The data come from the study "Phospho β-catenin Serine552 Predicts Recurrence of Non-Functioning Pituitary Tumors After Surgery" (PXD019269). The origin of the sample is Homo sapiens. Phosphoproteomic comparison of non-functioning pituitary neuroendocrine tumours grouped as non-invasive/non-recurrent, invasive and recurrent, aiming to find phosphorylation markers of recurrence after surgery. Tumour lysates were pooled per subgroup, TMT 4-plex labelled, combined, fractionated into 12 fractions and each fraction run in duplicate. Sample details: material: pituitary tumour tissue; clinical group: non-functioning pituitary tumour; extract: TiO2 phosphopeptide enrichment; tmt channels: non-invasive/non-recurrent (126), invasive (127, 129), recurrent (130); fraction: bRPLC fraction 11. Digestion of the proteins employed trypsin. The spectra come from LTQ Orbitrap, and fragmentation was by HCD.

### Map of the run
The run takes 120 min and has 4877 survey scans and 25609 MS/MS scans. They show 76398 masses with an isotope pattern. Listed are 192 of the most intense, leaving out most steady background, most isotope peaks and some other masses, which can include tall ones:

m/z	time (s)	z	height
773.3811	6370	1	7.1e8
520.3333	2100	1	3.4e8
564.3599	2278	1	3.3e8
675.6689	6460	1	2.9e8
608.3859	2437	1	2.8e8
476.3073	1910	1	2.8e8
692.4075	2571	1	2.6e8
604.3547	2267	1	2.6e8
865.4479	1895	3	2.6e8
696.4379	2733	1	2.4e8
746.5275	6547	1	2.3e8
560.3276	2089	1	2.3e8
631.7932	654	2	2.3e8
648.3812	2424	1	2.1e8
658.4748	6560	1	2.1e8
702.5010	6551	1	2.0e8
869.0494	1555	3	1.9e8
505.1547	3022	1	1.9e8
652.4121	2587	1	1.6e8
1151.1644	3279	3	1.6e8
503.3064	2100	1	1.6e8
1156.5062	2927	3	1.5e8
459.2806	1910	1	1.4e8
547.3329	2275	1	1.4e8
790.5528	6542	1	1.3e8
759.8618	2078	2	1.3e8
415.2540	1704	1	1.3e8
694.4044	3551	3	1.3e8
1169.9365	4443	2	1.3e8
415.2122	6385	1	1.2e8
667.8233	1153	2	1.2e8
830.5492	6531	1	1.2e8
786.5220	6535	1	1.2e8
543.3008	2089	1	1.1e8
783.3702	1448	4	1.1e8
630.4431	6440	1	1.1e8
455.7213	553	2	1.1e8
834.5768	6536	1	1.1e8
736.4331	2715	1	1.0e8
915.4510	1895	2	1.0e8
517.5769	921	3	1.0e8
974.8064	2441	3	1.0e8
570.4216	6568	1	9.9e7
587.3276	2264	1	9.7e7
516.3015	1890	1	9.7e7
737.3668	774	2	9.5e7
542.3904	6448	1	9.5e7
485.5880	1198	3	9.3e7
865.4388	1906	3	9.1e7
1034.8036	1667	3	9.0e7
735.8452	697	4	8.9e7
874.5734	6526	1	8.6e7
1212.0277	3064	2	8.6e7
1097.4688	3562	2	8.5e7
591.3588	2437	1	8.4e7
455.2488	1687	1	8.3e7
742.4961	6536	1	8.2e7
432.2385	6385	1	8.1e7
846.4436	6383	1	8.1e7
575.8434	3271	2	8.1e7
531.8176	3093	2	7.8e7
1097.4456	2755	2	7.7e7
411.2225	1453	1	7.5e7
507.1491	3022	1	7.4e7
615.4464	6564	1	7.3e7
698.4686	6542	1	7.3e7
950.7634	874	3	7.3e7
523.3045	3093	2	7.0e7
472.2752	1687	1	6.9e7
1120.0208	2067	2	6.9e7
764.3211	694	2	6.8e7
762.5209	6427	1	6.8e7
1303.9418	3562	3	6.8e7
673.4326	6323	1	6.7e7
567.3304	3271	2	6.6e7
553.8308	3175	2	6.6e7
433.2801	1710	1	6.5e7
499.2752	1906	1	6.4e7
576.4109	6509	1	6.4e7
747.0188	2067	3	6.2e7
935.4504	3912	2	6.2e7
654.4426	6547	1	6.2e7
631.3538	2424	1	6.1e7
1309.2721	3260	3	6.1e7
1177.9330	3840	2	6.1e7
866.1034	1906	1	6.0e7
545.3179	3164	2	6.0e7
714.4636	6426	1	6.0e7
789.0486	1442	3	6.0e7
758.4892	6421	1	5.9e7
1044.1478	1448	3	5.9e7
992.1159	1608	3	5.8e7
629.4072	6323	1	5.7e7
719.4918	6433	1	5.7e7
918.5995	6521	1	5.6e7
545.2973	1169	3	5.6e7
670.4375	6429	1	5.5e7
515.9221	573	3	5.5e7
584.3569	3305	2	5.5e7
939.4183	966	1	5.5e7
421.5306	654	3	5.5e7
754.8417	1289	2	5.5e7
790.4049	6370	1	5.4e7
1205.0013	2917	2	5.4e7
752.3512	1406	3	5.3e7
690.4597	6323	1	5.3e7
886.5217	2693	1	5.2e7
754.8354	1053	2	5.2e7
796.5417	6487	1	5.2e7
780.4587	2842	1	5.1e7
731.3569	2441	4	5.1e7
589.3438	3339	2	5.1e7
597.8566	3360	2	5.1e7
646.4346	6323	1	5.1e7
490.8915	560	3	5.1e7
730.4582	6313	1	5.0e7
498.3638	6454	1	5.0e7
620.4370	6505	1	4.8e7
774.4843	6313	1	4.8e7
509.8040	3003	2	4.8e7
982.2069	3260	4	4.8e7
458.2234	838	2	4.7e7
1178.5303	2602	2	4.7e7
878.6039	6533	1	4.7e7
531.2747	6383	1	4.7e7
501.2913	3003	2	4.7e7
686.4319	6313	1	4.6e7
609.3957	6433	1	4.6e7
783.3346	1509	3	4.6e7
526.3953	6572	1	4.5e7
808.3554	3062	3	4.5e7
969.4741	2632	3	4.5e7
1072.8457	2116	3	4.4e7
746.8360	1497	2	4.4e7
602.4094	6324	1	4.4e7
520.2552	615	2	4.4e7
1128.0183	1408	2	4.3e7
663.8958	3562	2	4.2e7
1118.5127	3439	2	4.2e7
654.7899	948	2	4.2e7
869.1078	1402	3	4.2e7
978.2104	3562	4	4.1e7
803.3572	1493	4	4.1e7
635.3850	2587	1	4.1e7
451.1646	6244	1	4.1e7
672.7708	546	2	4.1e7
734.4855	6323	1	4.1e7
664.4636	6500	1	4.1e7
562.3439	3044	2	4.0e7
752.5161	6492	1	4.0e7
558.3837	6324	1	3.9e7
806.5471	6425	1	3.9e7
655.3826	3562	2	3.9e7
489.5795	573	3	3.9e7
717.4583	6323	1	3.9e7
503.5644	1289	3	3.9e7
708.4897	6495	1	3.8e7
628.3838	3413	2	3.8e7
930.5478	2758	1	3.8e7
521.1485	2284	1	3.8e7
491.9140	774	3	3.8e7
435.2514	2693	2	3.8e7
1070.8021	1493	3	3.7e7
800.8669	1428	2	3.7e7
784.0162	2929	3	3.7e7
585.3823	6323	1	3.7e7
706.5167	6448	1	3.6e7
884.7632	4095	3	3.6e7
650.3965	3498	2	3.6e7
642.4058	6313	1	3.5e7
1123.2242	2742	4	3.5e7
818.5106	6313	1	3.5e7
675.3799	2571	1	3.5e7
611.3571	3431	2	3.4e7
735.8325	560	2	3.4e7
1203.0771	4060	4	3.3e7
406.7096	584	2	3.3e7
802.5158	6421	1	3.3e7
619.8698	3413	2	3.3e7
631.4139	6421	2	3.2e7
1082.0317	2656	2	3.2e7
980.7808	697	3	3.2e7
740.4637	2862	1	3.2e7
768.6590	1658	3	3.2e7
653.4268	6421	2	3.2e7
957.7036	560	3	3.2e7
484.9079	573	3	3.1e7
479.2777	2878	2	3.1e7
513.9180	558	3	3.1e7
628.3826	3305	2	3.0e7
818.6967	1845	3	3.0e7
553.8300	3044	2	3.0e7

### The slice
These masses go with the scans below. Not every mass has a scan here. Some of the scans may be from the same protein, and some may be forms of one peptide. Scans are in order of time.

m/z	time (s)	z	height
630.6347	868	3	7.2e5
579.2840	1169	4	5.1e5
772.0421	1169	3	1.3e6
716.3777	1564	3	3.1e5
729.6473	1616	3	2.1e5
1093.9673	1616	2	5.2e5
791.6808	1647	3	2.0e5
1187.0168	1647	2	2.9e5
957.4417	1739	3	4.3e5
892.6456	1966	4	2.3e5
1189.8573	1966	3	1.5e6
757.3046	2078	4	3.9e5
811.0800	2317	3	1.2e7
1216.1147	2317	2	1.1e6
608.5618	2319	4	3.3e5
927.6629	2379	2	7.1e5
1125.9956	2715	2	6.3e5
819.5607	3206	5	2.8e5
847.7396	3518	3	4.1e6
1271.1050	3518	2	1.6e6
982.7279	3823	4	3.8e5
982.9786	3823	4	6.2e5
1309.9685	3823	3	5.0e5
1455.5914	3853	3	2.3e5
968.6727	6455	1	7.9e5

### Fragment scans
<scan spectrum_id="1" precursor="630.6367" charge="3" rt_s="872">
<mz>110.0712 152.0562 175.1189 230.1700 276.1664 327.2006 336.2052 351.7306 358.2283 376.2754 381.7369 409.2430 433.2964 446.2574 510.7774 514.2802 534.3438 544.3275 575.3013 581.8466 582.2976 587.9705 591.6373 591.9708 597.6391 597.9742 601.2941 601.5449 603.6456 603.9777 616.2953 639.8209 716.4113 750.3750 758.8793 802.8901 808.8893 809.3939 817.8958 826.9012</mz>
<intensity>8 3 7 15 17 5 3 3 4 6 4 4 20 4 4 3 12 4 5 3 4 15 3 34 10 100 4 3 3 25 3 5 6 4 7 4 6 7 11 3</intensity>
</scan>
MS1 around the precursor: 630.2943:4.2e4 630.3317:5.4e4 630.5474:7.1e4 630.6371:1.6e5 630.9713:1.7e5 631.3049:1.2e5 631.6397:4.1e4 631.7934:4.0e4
Top hit: (+229.16)-QSS(+79.97)EEEEK(+229.16)ETR
P(correct): 0.40
Competing matches: (+229.16)-QS(+79.97)SEEEEK(+229.16)ETR 0.40
Source protein: Zinc transporter SLC39A7 (SLC39A7, Q92504)
Peaks accounted for, taking the likeliest candidate:
  597.9742 prec-H3PO4^3
  276.1664 y2
  230.1700 intact tag
  758.8793 b9-H3PO4^2
  175.1189 y1
  575.3013 y7^2
  639.8209 y8^2
  510.7774 y6^2
  446.2574 y5^2
  381.7369 y4^2
  358.2283 b1
  514.2802 b3-H3PO4

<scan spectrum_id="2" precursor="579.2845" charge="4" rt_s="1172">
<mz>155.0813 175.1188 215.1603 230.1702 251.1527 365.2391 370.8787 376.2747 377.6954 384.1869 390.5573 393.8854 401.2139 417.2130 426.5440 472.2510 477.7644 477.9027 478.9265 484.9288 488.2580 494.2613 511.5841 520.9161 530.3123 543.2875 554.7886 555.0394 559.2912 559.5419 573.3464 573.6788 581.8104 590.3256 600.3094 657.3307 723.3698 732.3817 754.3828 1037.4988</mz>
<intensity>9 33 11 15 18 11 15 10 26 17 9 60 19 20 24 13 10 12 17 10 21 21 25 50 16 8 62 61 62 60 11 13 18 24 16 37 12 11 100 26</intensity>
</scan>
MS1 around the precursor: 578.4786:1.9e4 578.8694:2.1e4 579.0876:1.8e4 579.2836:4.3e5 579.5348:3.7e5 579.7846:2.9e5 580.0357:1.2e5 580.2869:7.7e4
Top hit: (+229.16)-RDGPGLERS(+79.97)PGEPGGAAPER
P(correct): 0.99
Source protein: NAD-dependent protein deacetylase sirtuin-1 (SIRT1, Q96EB6)
Peaks accounted for:
  754.3828 y8
  554.7886 prec-H3PO4^4
  555.0394 prec-H3PO4^4 13C
  520.9161 b12^3
  657.3307 y7
  175.1188 y1
  1037.4988 y11
  377.6954 y8^2
  426.5440 b9^3
  590.3256 b9-H3PO4^2
  401.2139 y3
  251.1527 b2^2
  384.1869 y3-NH3
  600.3094 y6
  230.1702 intact tag
  370.8787 b8^3
  472.2510 y4
  477.9027 b11^3
  477.7644 b7^2
  155.0813 internal-GP
  543.2875 y5

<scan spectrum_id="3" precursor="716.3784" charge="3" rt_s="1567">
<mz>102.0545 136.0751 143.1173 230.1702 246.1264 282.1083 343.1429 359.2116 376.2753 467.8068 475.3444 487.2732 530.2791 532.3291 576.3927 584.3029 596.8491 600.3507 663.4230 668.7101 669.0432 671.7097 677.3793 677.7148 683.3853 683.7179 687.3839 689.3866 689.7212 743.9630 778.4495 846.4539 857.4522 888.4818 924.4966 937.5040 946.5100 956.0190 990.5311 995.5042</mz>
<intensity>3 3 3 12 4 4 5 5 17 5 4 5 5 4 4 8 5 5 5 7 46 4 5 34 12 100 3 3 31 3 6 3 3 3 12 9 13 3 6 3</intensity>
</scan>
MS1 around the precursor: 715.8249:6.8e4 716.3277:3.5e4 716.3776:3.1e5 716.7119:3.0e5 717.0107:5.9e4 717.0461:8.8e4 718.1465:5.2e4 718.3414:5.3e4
Top hit: (+229.16)-EQLSTS(+79.97)EENSK(+229.16)K(+229.16)
P(correct): 0.65
Competing matches: (+229.16)-EQLST(+79.97)SEENSK(+229.16)K(+229.16) 0.30; (+229.16)-EQLS(+79.97)TSEENSK(+229.16)K(+229.16) 0.05
Source protein: Alpha-S2-casein (CSN1S2, P02663, Bos taurus), a common contaminant
Peaks accounted for, taking the likeliest candidate:
  683.7179 prec-H3PO4^3
  376.2753 y1
  230.1702 intact tag
  359.2116 b1
  596.8491 y6^2
  487.2732 b2
  467.8068 y4^2
  600.3507 b3
  532.3291 y5^2
  857.4522 b6-H3PO4
  102.0545 imm E
  687.3839 b4

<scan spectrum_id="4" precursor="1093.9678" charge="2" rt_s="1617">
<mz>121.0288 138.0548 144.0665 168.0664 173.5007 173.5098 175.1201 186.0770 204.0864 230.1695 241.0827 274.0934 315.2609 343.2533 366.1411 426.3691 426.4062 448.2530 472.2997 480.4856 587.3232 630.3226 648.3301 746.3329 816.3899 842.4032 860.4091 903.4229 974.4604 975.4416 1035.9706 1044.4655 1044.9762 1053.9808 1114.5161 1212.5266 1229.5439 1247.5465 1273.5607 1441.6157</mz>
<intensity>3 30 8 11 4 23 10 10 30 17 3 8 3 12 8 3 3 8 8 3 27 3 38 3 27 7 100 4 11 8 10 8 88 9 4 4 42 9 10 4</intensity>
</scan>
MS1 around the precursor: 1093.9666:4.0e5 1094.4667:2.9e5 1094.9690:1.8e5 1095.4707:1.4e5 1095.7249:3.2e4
Top hit: (+229.16)-LEDNDSAAS(+79.97)DPDAETTAR
P(correct): 0.99
Source protein: Centrosomal protein of 41 kDa (CEP41, Q9BYV8)
Peaks accounted for:
  860.4091 y8
  1044.9762 prec-H3PO4^2
  1229.5439 b10-H3PO4
  648.3301 y6
  587.3232 b3
  816.3899 b5
  230.1695 intact tag
  343.2533 b1
  974.4604 b7
  1273.5607 y13-H3PO4
  175.1201 y1
  472.2997 b2
  1044.4655 y10-H3PO4
  975.4416 y9
  448.2530 y4
  842.4032 y8-H2O
  903.4229 b6
  1114.5161 b9-H3PO4
  1441.6157 b12-H3PO4
  630.3226 y6-H2O
  746.3329 y7-NH3
  315.2609 a1

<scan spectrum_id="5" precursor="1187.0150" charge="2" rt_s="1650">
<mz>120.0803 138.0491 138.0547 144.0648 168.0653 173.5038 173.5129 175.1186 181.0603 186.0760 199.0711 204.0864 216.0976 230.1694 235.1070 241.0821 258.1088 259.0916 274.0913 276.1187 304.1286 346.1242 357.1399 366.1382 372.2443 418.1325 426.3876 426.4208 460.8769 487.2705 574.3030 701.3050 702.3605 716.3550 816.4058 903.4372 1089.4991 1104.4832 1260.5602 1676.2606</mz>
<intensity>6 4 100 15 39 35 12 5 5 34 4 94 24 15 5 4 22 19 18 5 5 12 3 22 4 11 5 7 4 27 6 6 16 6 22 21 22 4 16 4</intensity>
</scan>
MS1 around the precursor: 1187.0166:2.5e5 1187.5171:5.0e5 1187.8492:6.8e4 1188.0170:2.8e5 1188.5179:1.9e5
Top hit: (+229.16)-AADSQNSGEGNTGAAESSFSQE
P(correct): 0.90
Source protein: Nucleoprotein TPR (TPR, P12270)
Peaks accounted for:
  487.2705 b3
  816.4058 b6
  1089.4991 b9
  258.1088 y2-H2O
  903.4372 b7
  259.0916 y2-NH3
  702.3605 b5
  1260.5602 b11
  230.1694 intact tag
  346.1242 y3-NH3
  120.0803 imm F
  574.3030 b4
  276.1187 y2
  372.2443 b2

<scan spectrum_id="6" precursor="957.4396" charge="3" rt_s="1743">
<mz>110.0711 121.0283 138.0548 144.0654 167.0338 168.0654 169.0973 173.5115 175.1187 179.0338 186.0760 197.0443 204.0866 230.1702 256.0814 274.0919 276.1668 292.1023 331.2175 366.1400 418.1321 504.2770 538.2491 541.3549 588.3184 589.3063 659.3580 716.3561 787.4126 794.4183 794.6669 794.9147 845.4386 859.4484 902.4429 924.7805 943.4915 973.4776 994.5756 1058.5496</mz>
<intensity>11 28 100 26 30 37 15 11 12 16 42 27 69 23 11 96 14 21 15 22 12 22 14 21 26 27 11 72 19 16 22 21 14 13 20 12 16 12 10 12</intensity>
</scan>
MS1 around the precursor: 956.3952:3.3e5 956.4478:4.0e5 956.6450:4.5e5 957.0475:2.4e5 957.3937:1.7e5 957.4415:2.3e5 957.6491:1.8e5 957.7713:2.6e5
Top hit: (+229.16)-TEEPLGSPHPSGTVES(+79.97)PGEGPQDTR
P(correct): 0.50
Competing matches: (+229.16)-TEEPLGSPHPS(+79.97)GTVESPGEGPQDTR 0.05
Source protein: Zinc finger protein 446 (ZNF446, Q9NWS9), if the peptide is right
Peaks accounted for, taking the likeliest candidate:
  589.3063 b3
  230.1702 intact tag
  943.4915 b7
  331.2175 b1
  276.1668 y2
  924.7805 prec-H3PO4^3
  175.1187 y1
  110.0711 imm H

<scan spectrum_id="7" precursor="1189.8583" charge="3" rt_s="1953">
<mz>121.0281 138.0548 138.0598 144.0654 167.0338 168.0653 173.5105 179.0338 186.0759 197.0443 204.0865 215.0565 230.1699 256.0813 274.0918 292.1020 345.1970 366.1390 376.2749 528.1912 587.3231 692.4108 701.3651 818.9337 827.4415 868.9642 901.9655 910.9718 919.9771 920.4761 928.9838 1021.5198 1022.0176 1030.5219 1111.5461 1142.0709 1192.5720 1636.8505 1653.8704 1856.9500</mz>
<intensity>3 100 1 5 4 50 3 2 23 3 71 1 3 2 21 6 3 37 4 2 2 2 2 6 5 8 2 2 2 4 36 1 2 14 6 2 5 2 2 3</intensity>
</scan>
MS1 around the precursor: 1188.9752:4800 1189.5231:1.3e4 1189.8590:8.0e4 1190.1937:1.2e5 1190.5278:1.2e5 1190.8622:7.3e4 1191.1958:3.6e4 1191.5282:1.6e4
Top hit: (+229.16)-DIENFN(+1913.68)STQK(+229.16)
P(correct): 0.90
Source protein: Afamin (AFM, P43652)
Peaks accounted for:
  138.0548 HexNAc fragment oxonium
  204.0865 HexNAc oxonium
  168.0653 HexNAc-2H2O oxonium
  366.1390 HexHexNAc oxonium
  928.9838 Y1^2
  186.0759 HexNAc-H2O oxonium
  274.0918 NeuAc-H2O oxonium
  1030.5219 Y2^2
  1111.5461 Y3^2
  292.1020 NeuAc oxonium
  827.4415 Y0^2
  144.0654 HexNAc fragment oxonium
  1192.5720 Y4^2
  376.2749 y1
  230.1699 intact tag
  1856.9500 Y1
  345.1970 b1
  528.1912 Hex2HexNAc oxonium
  692.4108 y4
  1653.8704 Y0
  701.3651 b4
  587.3231 b3

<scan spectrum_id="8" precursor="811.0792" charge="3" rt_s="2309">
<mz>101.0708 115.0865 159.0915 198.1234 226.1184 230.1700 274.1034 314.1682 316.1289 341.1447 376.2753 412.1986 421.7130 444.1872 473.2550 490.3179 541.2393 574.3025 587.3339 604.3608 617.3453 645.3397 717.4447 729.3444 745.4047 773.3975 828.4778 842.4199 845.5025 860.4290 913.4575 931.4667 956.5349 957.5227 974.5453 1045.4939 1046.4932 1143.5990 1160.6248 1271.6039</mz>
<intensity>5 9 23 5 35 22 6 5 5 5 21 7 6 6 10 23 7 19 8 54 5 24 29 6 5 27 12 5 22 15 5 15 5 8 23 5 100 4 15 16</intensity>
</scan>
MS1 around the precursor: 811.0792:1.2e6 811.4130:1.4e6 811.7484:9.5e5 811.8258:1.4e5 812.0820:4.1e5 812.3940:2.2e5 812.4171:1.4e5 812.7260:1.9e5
Top hit: (+229.16)-GGETAQSADPQWEQLNNK(+229.16)
P(correct): 0.99
Source protein: Heparin cofactor 2 (SERPIND1, P05546)
Peaks accounted for:
  1046.4932 b9
  604.3608 y3
  226.1184 internal-PQ
  717.4447 y4
  773.3975 b6
  645.3397 b5
  159.0915 imm W
  490.3179 y2
  974.5453 y6
  845.5025 y5
  230.1700 intact tag
  376.2753 y1
  574.3025 b4
  1271.6039 b11
  931.4667 b8
  860.4290 b7
  1160.6248 y7
  828.4778 y5-NH3
  473.2550 b3
  587.3339 y3-NH3
  957.5227 y6-NH3
  412.1986 internal-PQW
  541.2393 internal-PQWE
  274.1034 internal-SAD
  444.1872 internal-QWE
  101.0708 imm Q
  842.4199 b7-H2O
  617.3453 a5
  956.5349 y6-H2O
  316.1289 internal-WE
  341.1447 internal-DPQ
  745.4047 a6
  198.1234 internal-PQ-CO
  913.4575 b8-H2O
  1143.5990 y7-NH3

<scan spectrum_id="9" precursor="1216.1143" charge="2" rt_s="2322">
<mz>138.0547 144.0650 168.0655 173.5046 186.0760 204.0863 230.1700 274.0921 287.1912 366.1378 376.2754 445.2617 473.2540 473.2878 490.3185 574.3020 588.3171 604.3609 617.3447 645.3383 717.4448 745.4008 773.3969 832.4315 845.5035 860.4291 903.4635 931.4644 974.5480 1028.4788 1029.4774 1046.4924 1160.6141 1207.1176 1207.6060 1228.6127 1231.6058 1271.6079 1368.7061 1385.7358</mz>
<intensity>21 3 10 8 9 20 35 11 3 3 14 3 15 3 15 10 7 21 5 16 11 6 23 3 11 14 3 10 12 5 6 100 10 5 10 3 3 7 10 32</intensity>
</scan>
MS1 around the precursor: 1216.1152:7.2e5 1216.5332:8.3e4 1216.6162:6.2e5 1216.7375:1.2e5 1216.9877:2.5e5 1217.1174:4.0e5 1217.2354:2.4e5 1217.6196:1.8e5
The same neutral mass as scan 8, in a different charge state and at about the same time. Shared peaks include that scan's b11, y1, y2, y3, y4, y5, y6 and y7.
Top hit: (+229.16)-GGETAQSADPQWEQLNNK(+229.16)
P(correct): 0.99
Source protein: Heparin cofactor 2 (SERPIND1, P05546)
Peaks accounted for:
  1046.4924 b9
  230.1700 intact tag
  1385.7358 y9
  773.3969 b6
  604.3609 y3
  645.3383 b5
  473.2540 b3
  490.3185 y2
  376.2754 y1
  860.4291 b7
  974.5480 y6
  717.4448 y4
  845.5035 y5
  1368.7061 y9-NH3
  1207.6060 prec-NH3^2
  574.3020 b4
  931.4644 b8
  1160.6141 y7
  1271.6079 b11
  745.4008 a6
  1029.4774 b9-H2O 13C
  1028.4788 b9-H2O
  617.3447 a5
  1207.1176 prec-H2O^2
  473.2878 y2-NH3
  832.4315 a7
  287.1912 b1
  445.2617 a3

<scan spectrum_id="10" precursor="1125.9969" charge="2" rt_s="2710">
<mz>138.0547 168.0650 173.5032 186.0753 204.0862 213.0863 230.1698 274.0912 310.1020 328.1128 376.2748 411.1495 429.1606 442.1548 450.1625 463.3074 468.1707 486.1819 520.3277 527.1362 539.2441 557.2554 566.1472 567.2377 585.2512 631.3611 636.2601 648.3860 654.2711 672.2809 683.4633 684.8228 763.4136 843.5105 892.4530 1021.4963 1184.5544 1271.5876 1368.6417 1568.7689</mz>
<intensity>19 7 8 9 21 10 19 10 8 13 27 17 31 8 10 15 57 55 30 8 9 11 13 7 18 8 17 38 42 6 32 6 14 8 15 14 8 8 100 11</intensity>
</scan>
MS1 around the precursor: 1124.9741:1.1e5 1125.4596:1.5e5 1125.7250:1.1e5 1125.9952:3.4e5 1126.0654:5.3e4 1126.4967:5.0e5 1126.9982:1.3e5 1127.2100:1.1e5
Top hit: (+42.01)-ST(+79.97)DTGVSLPSYEEDQGSK(+229.16)
P(correct): 0.55
Competing matches: (+42.01)-S(+79.97)TDTGVSLPSYEEDQGSK(+229.16) 0.40; (+42.01)-STDT(+79.97)GVSLPSYEEDQGSK(+229.16) 0.05
Source protein: HIG1 domain family member 1A, mitochondrial (HIGD1A, Q9Y241)
Peaks accounted for, taking the likeliest candidate:
  1368.6417 y10
  486.1819 b5-H3PO4
  648.3860 y4
  429.1606 b4-H3PO4
  520.3277 y3
  376.2748 y1
  230.1698 intact tag
  585.2512 b6-H3PO4
  463.3074 y2
  892.4530 y6
  763.4136 y5
  1021.4963 y7
  566.1472 b5-H2O
  328.1128 b3-H3PO4
  1568.7689 y12
  213.0863 b2-H3PO4
  1184.5544 y8
  527.1362 b4
  631.3611 y4-NH3
  1271.5876 y9
  672.2809 b7-H3PO4
  684.8228 y10^2

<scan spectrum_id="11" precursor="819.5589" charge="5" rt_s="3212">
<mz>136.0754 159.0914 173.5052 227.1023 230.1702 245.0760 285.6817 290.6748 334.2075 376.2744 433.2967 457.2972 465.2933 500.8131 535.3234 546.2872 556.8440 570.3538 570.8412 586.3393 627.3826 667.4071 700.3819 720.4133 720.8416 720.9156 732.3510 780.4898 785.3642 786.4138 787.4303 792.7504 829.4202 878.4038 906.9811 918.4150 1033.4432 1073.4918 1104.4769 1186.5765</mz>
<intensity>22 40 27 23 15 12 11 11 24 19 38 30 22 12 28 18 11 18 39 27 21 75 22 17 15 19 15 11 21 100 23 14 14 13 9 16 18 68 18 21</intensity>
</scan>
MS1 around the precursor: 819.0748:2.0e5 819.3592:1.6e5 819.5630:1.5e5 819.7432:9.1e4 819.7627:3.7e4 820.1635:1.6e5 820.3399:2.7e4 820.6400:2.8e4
Top hit: (+229.16)-GAVENEEDLPELS(+79.97)DSGDEAAWEDEDDADLPHGK(+229.16) with an M+1 precursor
P(correct): 0.45
Competing matches: (+229.16)-GAVENEEDLPELSDS(+79.97)GDEAAWEDEDDADLPHGK(+229.16) with an M+1 precursor 0.45
Source protein: Protein arginine N-methyltransferase 3 (PRMT3, O60678)
Peaks accounted for, taking the likeliest candidate:
  667.4071 y4
  1073.4918 b8
  159.0914 imm W
  433.2967 y2
  457.2972 b3
  586.3393 b4
  334.2075 y4^2
  227.1023 internal-PE
  700.3819 b5
  1186.5765 b9
  785.3642 y12^2
  376.2744 y1
  570.3538 y3
  720.8416 y11^2
  230.1702 intact tag
  829.4202 b6
  878.4038 y13^2
  245.0760 internal-ED
  285.6817 y3^2
  780.4898 y5

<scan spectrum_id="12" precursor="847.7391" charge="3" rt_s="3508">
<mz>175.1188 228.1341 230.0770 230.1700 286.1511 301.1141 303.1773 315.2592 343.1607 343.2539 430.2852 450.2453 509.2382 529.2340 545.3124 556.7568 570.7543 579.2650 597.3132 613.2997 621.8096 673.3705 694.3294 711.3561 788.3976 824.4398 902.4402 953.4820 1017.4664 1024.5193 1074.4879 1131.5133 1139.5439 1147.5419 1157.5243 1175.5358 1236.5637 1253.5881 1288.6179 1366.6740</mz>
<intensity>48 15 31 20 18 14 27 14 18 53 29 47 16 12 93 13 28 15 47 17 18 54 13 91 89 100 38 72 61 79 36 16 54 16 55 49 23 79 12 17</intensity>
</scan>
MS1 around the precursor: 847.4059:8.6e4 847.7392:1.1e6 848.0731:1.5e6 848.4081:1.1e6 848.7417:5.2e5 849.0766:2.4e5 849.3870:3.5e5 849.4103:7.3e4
Top hit: (+229.16)-ISDQDNDGTLNDAELNFFQR
P(correct): 0.99
Source protein: Mitochondrial Rho GTPase 1 (RHOT1, Q8IXI2)
Peaks accounted for:
  824.4398 y6
  545.3124 b3
  711.3561 y5
  788.3976 b5
  1024.5193 y8
  1253.5881 y10
  953.4820 y7
  1017.4664 b7
  1157.5243 b9-H2O
  673.3705 b4
  1139.5439 y9
  343.2539 b1
  1175.5358 b9
  175.1188 y1
  597.3132 y4
  450.2453 y3
  902.4402 b6
  1074.4879 b8
  230.0770 internal-DN
  430.2852 b2
  303.1773 y2
  1236.5637 y10-NH3
  230.1700 intact tag
  286.1511 y2-NH3
  343.1607 internal-LND
  1366.6740 y11
  1147.5419 a9
  228.1341 internal-LN
  315.2592 a1
  301.1141 internal-NDA
  694.3294 y5-NH3
  1288.6179 b10

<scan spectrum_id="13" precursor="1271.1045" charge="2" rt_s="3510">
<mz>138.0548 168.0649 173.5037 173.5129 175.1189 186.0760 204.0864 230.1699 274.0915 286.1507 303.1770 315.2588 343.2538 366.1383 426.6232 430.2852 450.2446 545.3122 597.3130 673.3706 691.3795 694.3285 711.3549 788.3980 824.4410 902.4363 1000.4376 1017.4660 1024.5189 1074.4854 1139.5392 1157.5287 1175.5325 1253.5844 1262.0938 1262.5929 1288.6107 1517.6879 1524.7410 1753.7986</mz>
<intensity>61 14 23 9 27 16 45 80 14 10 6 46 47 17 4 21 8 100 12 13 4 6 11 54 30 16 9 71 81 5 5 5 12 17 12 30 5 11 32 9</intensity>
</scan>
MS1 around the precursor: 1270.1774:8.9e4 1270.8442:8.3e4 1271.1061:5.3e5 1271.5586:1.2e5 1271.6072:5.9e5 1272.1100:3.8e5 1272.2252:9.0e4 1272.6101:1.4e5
The same neutral mass as scan 12, in a different charge state and at about the same time. Shared peaks include that scan's y2, y3, y4, y5, y6, y8, y9 and y10.
Top hit: (+229.16)-ISDQDNDGTLNDAELNFFQR
P(correct): 0.99
Source protein: Mitochondrial Rho GTPase 1 (RHOT1, Q8IXI2)
Peaks accounted for:
  545.3122 b3
  1024.5189 y8
  230.1699 intact tag
  1017.4660 b7
  788.3980 b5
  343.2538 b1
  315.2588 a1
  1524.7410 y13
  1262.5929 prec-NH3^2
  824.4410 y6
  175.1189 y1
  430.2852 b2
  1253.5844 y10
  902.4363 b6
  673.3706 b4
  1175.5325 b9
  1262.0938 prec-H2O^2
  597.3130 y4
  711.3549 y5
  1517.6879 b12
  286.1507 y2-NH3
  1753.7986 y15
  1000.4376 b7-NH3
  450.2446 y3
  694.3285 y5-NH3
  303.1770 y2
  1288.6107 b10
  1157.5287 b9-H2O
  1074.4854 b8
  1139.5392 y9

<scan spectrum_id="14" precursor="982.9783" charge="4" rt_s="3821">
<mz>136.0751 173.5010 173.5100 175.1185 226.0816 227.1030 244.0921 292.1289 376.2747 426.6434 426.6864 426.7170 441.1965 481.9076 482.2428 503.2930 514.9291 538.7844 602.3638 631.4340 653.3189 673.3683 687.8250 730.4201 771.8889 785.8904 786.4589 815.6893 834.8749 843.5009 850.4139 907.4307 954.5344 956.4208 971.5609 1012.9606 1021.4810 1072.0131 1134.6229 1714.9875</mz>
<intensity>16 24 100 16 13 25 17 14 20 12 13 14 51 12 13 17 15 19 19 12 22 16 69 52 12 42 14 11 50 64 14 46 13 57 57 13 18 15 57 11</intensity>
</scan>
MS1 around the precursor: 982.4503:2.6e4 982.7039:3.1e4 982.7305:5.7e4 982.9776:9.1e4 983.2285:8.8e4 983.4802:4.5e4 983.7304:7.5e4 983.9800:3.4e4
Top hit: (+229.16)-K(+229.16)GSDDDGGDS(+79.97)PVQDIDTPEVDLYQLQVNTLR with an M+1 precursor
P(correct): 0.98
Source protein: Histone deacetylase complex subunit SAP30 (SAP30, O75446)
Peaks accounted for:
  687.8250 b10-H3PO4^2
  843.5009 y7
  1134.6229 y9
  956.4208 b14^2
  971.5609 y8
  730.4201 y6
  441.1965 internal-PEVD
  834.8749 b12^2
  907.4307 b14-H3PO4^2
  785.8904 b12-H3PO4^2
  227.1030 internal-PE
  653.3189 b9^2
  602.3638 y5
  538.7844 b6^2
  1021.4810 b16-H3PO4^2
  244.0921 internal-QD
  503.2930 y4
  136.0751 imm Y
  175.1185 y1
  1072.0131 b17-H3PO4^2
  292.1289 internal-YQ
  1012.9606 b15^2
  954.5344 y8-NH3

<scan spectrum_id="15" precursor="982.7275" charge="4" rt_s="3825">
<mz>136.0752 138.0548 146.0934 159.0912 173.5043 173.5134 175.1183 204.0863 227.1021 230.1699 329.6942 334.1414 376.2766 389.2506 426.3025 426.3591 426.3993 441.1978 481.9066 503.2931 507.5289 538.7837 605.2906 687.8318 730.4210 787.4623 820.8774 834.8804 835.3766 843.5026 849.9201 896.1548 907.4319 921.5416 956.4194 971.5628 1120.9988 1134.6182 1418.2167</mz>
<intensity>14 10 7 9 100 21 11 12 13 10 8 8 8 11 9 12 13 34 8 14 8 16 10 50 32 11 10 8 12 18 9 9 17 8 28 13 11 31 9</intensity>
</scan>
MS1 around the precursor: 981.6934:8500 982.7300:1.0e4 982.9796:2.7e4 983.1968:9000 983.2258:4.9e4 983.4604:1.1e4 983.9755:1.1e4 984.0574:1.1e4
Top hit: (+229.16)-K(+229.16)GSDDDGGDS(+79.97)PVQDIDTPEVDLYQLQVNTLR
P(correct): 0.85
Source protein: Histone deacetylase complex subunit SAP30 (SAP30, O75446)
Peaks accounted for:
  687.8318 b10-H3PO4^2
  441.1978 internal-PEVD
  730.4210 y6
  1134.6182 y9
  956.4194 b14^2
  843.5026 y7
  907.4319 b14-H3PO4^2
  538.7837 b6^2
  503.2931 y4
  136.0752 imm Y
  227.1021 internal-PE
  971.5628 y8
  835.3766 b12^2 13C
  1120.9988 b17^2
  175.1183 y1
  389.2506 y3
  230.1699 intact tag
  849.9201 b13-H3PO4^2
  834.8804 b12^2

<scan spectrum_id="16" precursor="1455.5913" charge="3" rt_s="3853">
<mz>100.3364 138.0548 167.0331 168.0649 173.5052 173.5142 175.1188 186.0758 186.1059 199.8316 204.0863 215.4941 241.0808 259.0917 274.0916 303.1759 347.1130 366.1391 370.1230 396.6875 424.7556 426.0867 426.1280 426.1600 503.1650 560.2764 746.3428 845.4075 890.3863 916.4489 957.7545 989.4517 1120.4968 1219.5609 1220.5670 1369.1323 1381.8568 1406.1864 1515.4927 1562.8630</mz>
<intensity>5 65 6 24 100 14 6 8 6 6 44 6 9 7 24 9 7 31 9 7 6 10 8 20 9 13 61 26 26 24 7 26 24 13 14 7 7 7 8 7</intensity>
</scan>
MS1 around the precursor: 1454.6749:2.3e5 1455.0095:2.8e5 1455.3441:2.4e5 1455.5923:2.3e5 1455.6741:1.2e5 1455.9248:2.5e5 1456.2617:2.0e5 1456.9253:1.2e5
Top hit: (+229.16)-GQNMDDVMVLVDS(+79.97)EEEEEEEEEEEEDAAVGEQEGAR with an M+1 precursor
P(correct): 0.90
Source protein: V-set and immunoglobulin domain-containing protein 10 (VSIG10, Q8N0Z9)
Peaks accounted for:
  746.3428 y7
  989.4517 b7
  890.3863 b6
  845.4075 y8
  916.4489 y9
  1120.4968 b8
  1220.5670 b9 13C
  1219.5609 b9
  560.2764 y5
  426.0867 internal-S(+79.97)EE
  303.1759 y3
  175.1188 y1

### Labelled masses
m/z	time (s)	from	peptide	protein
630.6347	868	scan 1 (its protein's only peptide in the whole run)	(+229.16)-QSS(+79.97)EEEEK(+229.16)ETR (site uncertain)	SLC39A7 (rests on one peptide)
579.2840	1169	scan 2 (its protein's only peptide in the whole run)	(+229.16)-RDGPGLERS(+79.97)PGEPGGAAPER	SIRT1 (rests on one peptide)
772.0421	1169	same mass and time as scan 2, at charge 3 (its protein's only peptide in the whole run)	(+229.16)-RDGPGLERS(+79.97)PGEPGGAAPER	SIRT1 (rests on one peptide)
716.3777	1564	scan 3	(+229.16)-EQLSTS(+79.97)EENSK(+229.16)K(+229.16) (site uncertain)	CSN1S2 of Bos taurus, a contaminant
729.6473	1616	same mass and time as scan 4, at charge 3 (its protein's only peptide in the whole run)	(+229.16)-LEDNDSAAS(+79.97)DPDAETTAR	CEP41 (rests on one peptide)
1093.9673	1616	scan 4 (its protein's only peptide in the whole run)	(+229.16)-LEDNDSAAS(+79.97)DPDAETTAR	CEP41 (rests on one peptide)
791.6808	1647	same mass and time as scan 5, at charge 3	(+229.16)-AADSQNSGEGNTGAAESSFSQE	TPR
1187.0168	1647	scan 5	(+229.16)-AADSQNSGEGNTGAAESSFSQE	TPR
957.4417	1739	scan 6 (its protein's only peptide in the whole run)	(+229.16)-TEEPLGSPHPSGTVES(+79.97)PGEGPQDTR (only a guess)	ZNF446, if the peptide is right (rests on one peptide)
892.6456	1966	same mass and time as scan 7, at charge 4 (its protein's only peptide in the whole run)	(+229.16)-DIENFN(+1913.68)STQK(+229.16)	AFM (rests on one peptide)
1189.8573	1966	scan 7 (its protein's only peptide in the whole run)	(+229.16)-DIENFN(+1913.68)STQK(+229.16)	AFM (rests on one peptide)
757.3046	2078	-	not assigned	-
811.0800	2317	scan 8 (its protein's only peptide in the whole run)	(+229.16)-GGETAQSADPQWEQLNNK(+229.16)	SERPIND1 (rests on one peptide)
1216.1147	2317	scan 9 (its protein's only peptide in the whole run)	(+229.16)-GGETAQSADPQWEQLNNK(+229.16)	SERPIND1 (rests on one peptide)
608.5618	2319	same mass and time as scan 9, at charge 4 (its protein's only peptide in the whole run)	(+229.16)-GGETAQSADPQWEQLNNK(+229.16)	SERPIND1 (rests on one peptide)
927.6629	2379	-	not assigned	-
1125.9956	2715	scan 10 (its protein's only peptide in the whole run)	(+42.01)-ST(+79.97)DTGVSLPSYEEDQGSK(+229.16) (site uncertain)	HIGD1A (rests on one peptide)
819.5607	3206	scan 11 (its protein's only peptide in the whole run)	(+229.16)-GAVENEEDLPELS(+79.97)DSGDEAAWEDEDDADLPHGK(+229.16) with an M+1 precursor (site uncertain)	PRMT3 (rests on one peptide)
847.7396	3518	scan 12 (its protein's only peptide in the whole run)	(+229.16)-ISDQDNDGTLNDAELNFFQR	RHOT1 (rests on one peptide)
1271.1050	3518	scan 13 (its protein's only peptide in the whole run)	(+229.16)-ISDQDNDGTLNDAELNFFQR	RHOT1 (rests on one peptide)
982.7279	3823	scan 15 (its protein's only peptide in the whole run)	(+229.16)-K(+229.16)GSDDDGGDS(+79.97)PVQDIDTPEVDLYQLQVNTLR	SAP30 (rests on one peptide)
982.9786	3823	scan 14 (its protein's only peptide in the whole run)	(+229.16)-K(+229.16)GSDDDGGDS(+79.97)PVQDIDTPEVDLYQLQVNTLR with an M+1 precursor	SAP30 (rests on one peptide)
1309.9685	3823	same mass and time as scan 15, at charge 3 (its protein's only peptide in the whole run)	(+229.16)-K(+229.16)GSDDDGGDS(+79.97)PVQDIDTPEVDLYQLQVNTLR	SAP30 (rests on one peptide)
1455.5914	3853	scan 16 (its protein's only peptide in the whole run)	(+229.16)-GQNMDDVMVLVDS(+79.97)EEEEEEEEEEEEDAAVGEQEGAR with an M+1 precursor	VSIG10 (rests on one peptide)
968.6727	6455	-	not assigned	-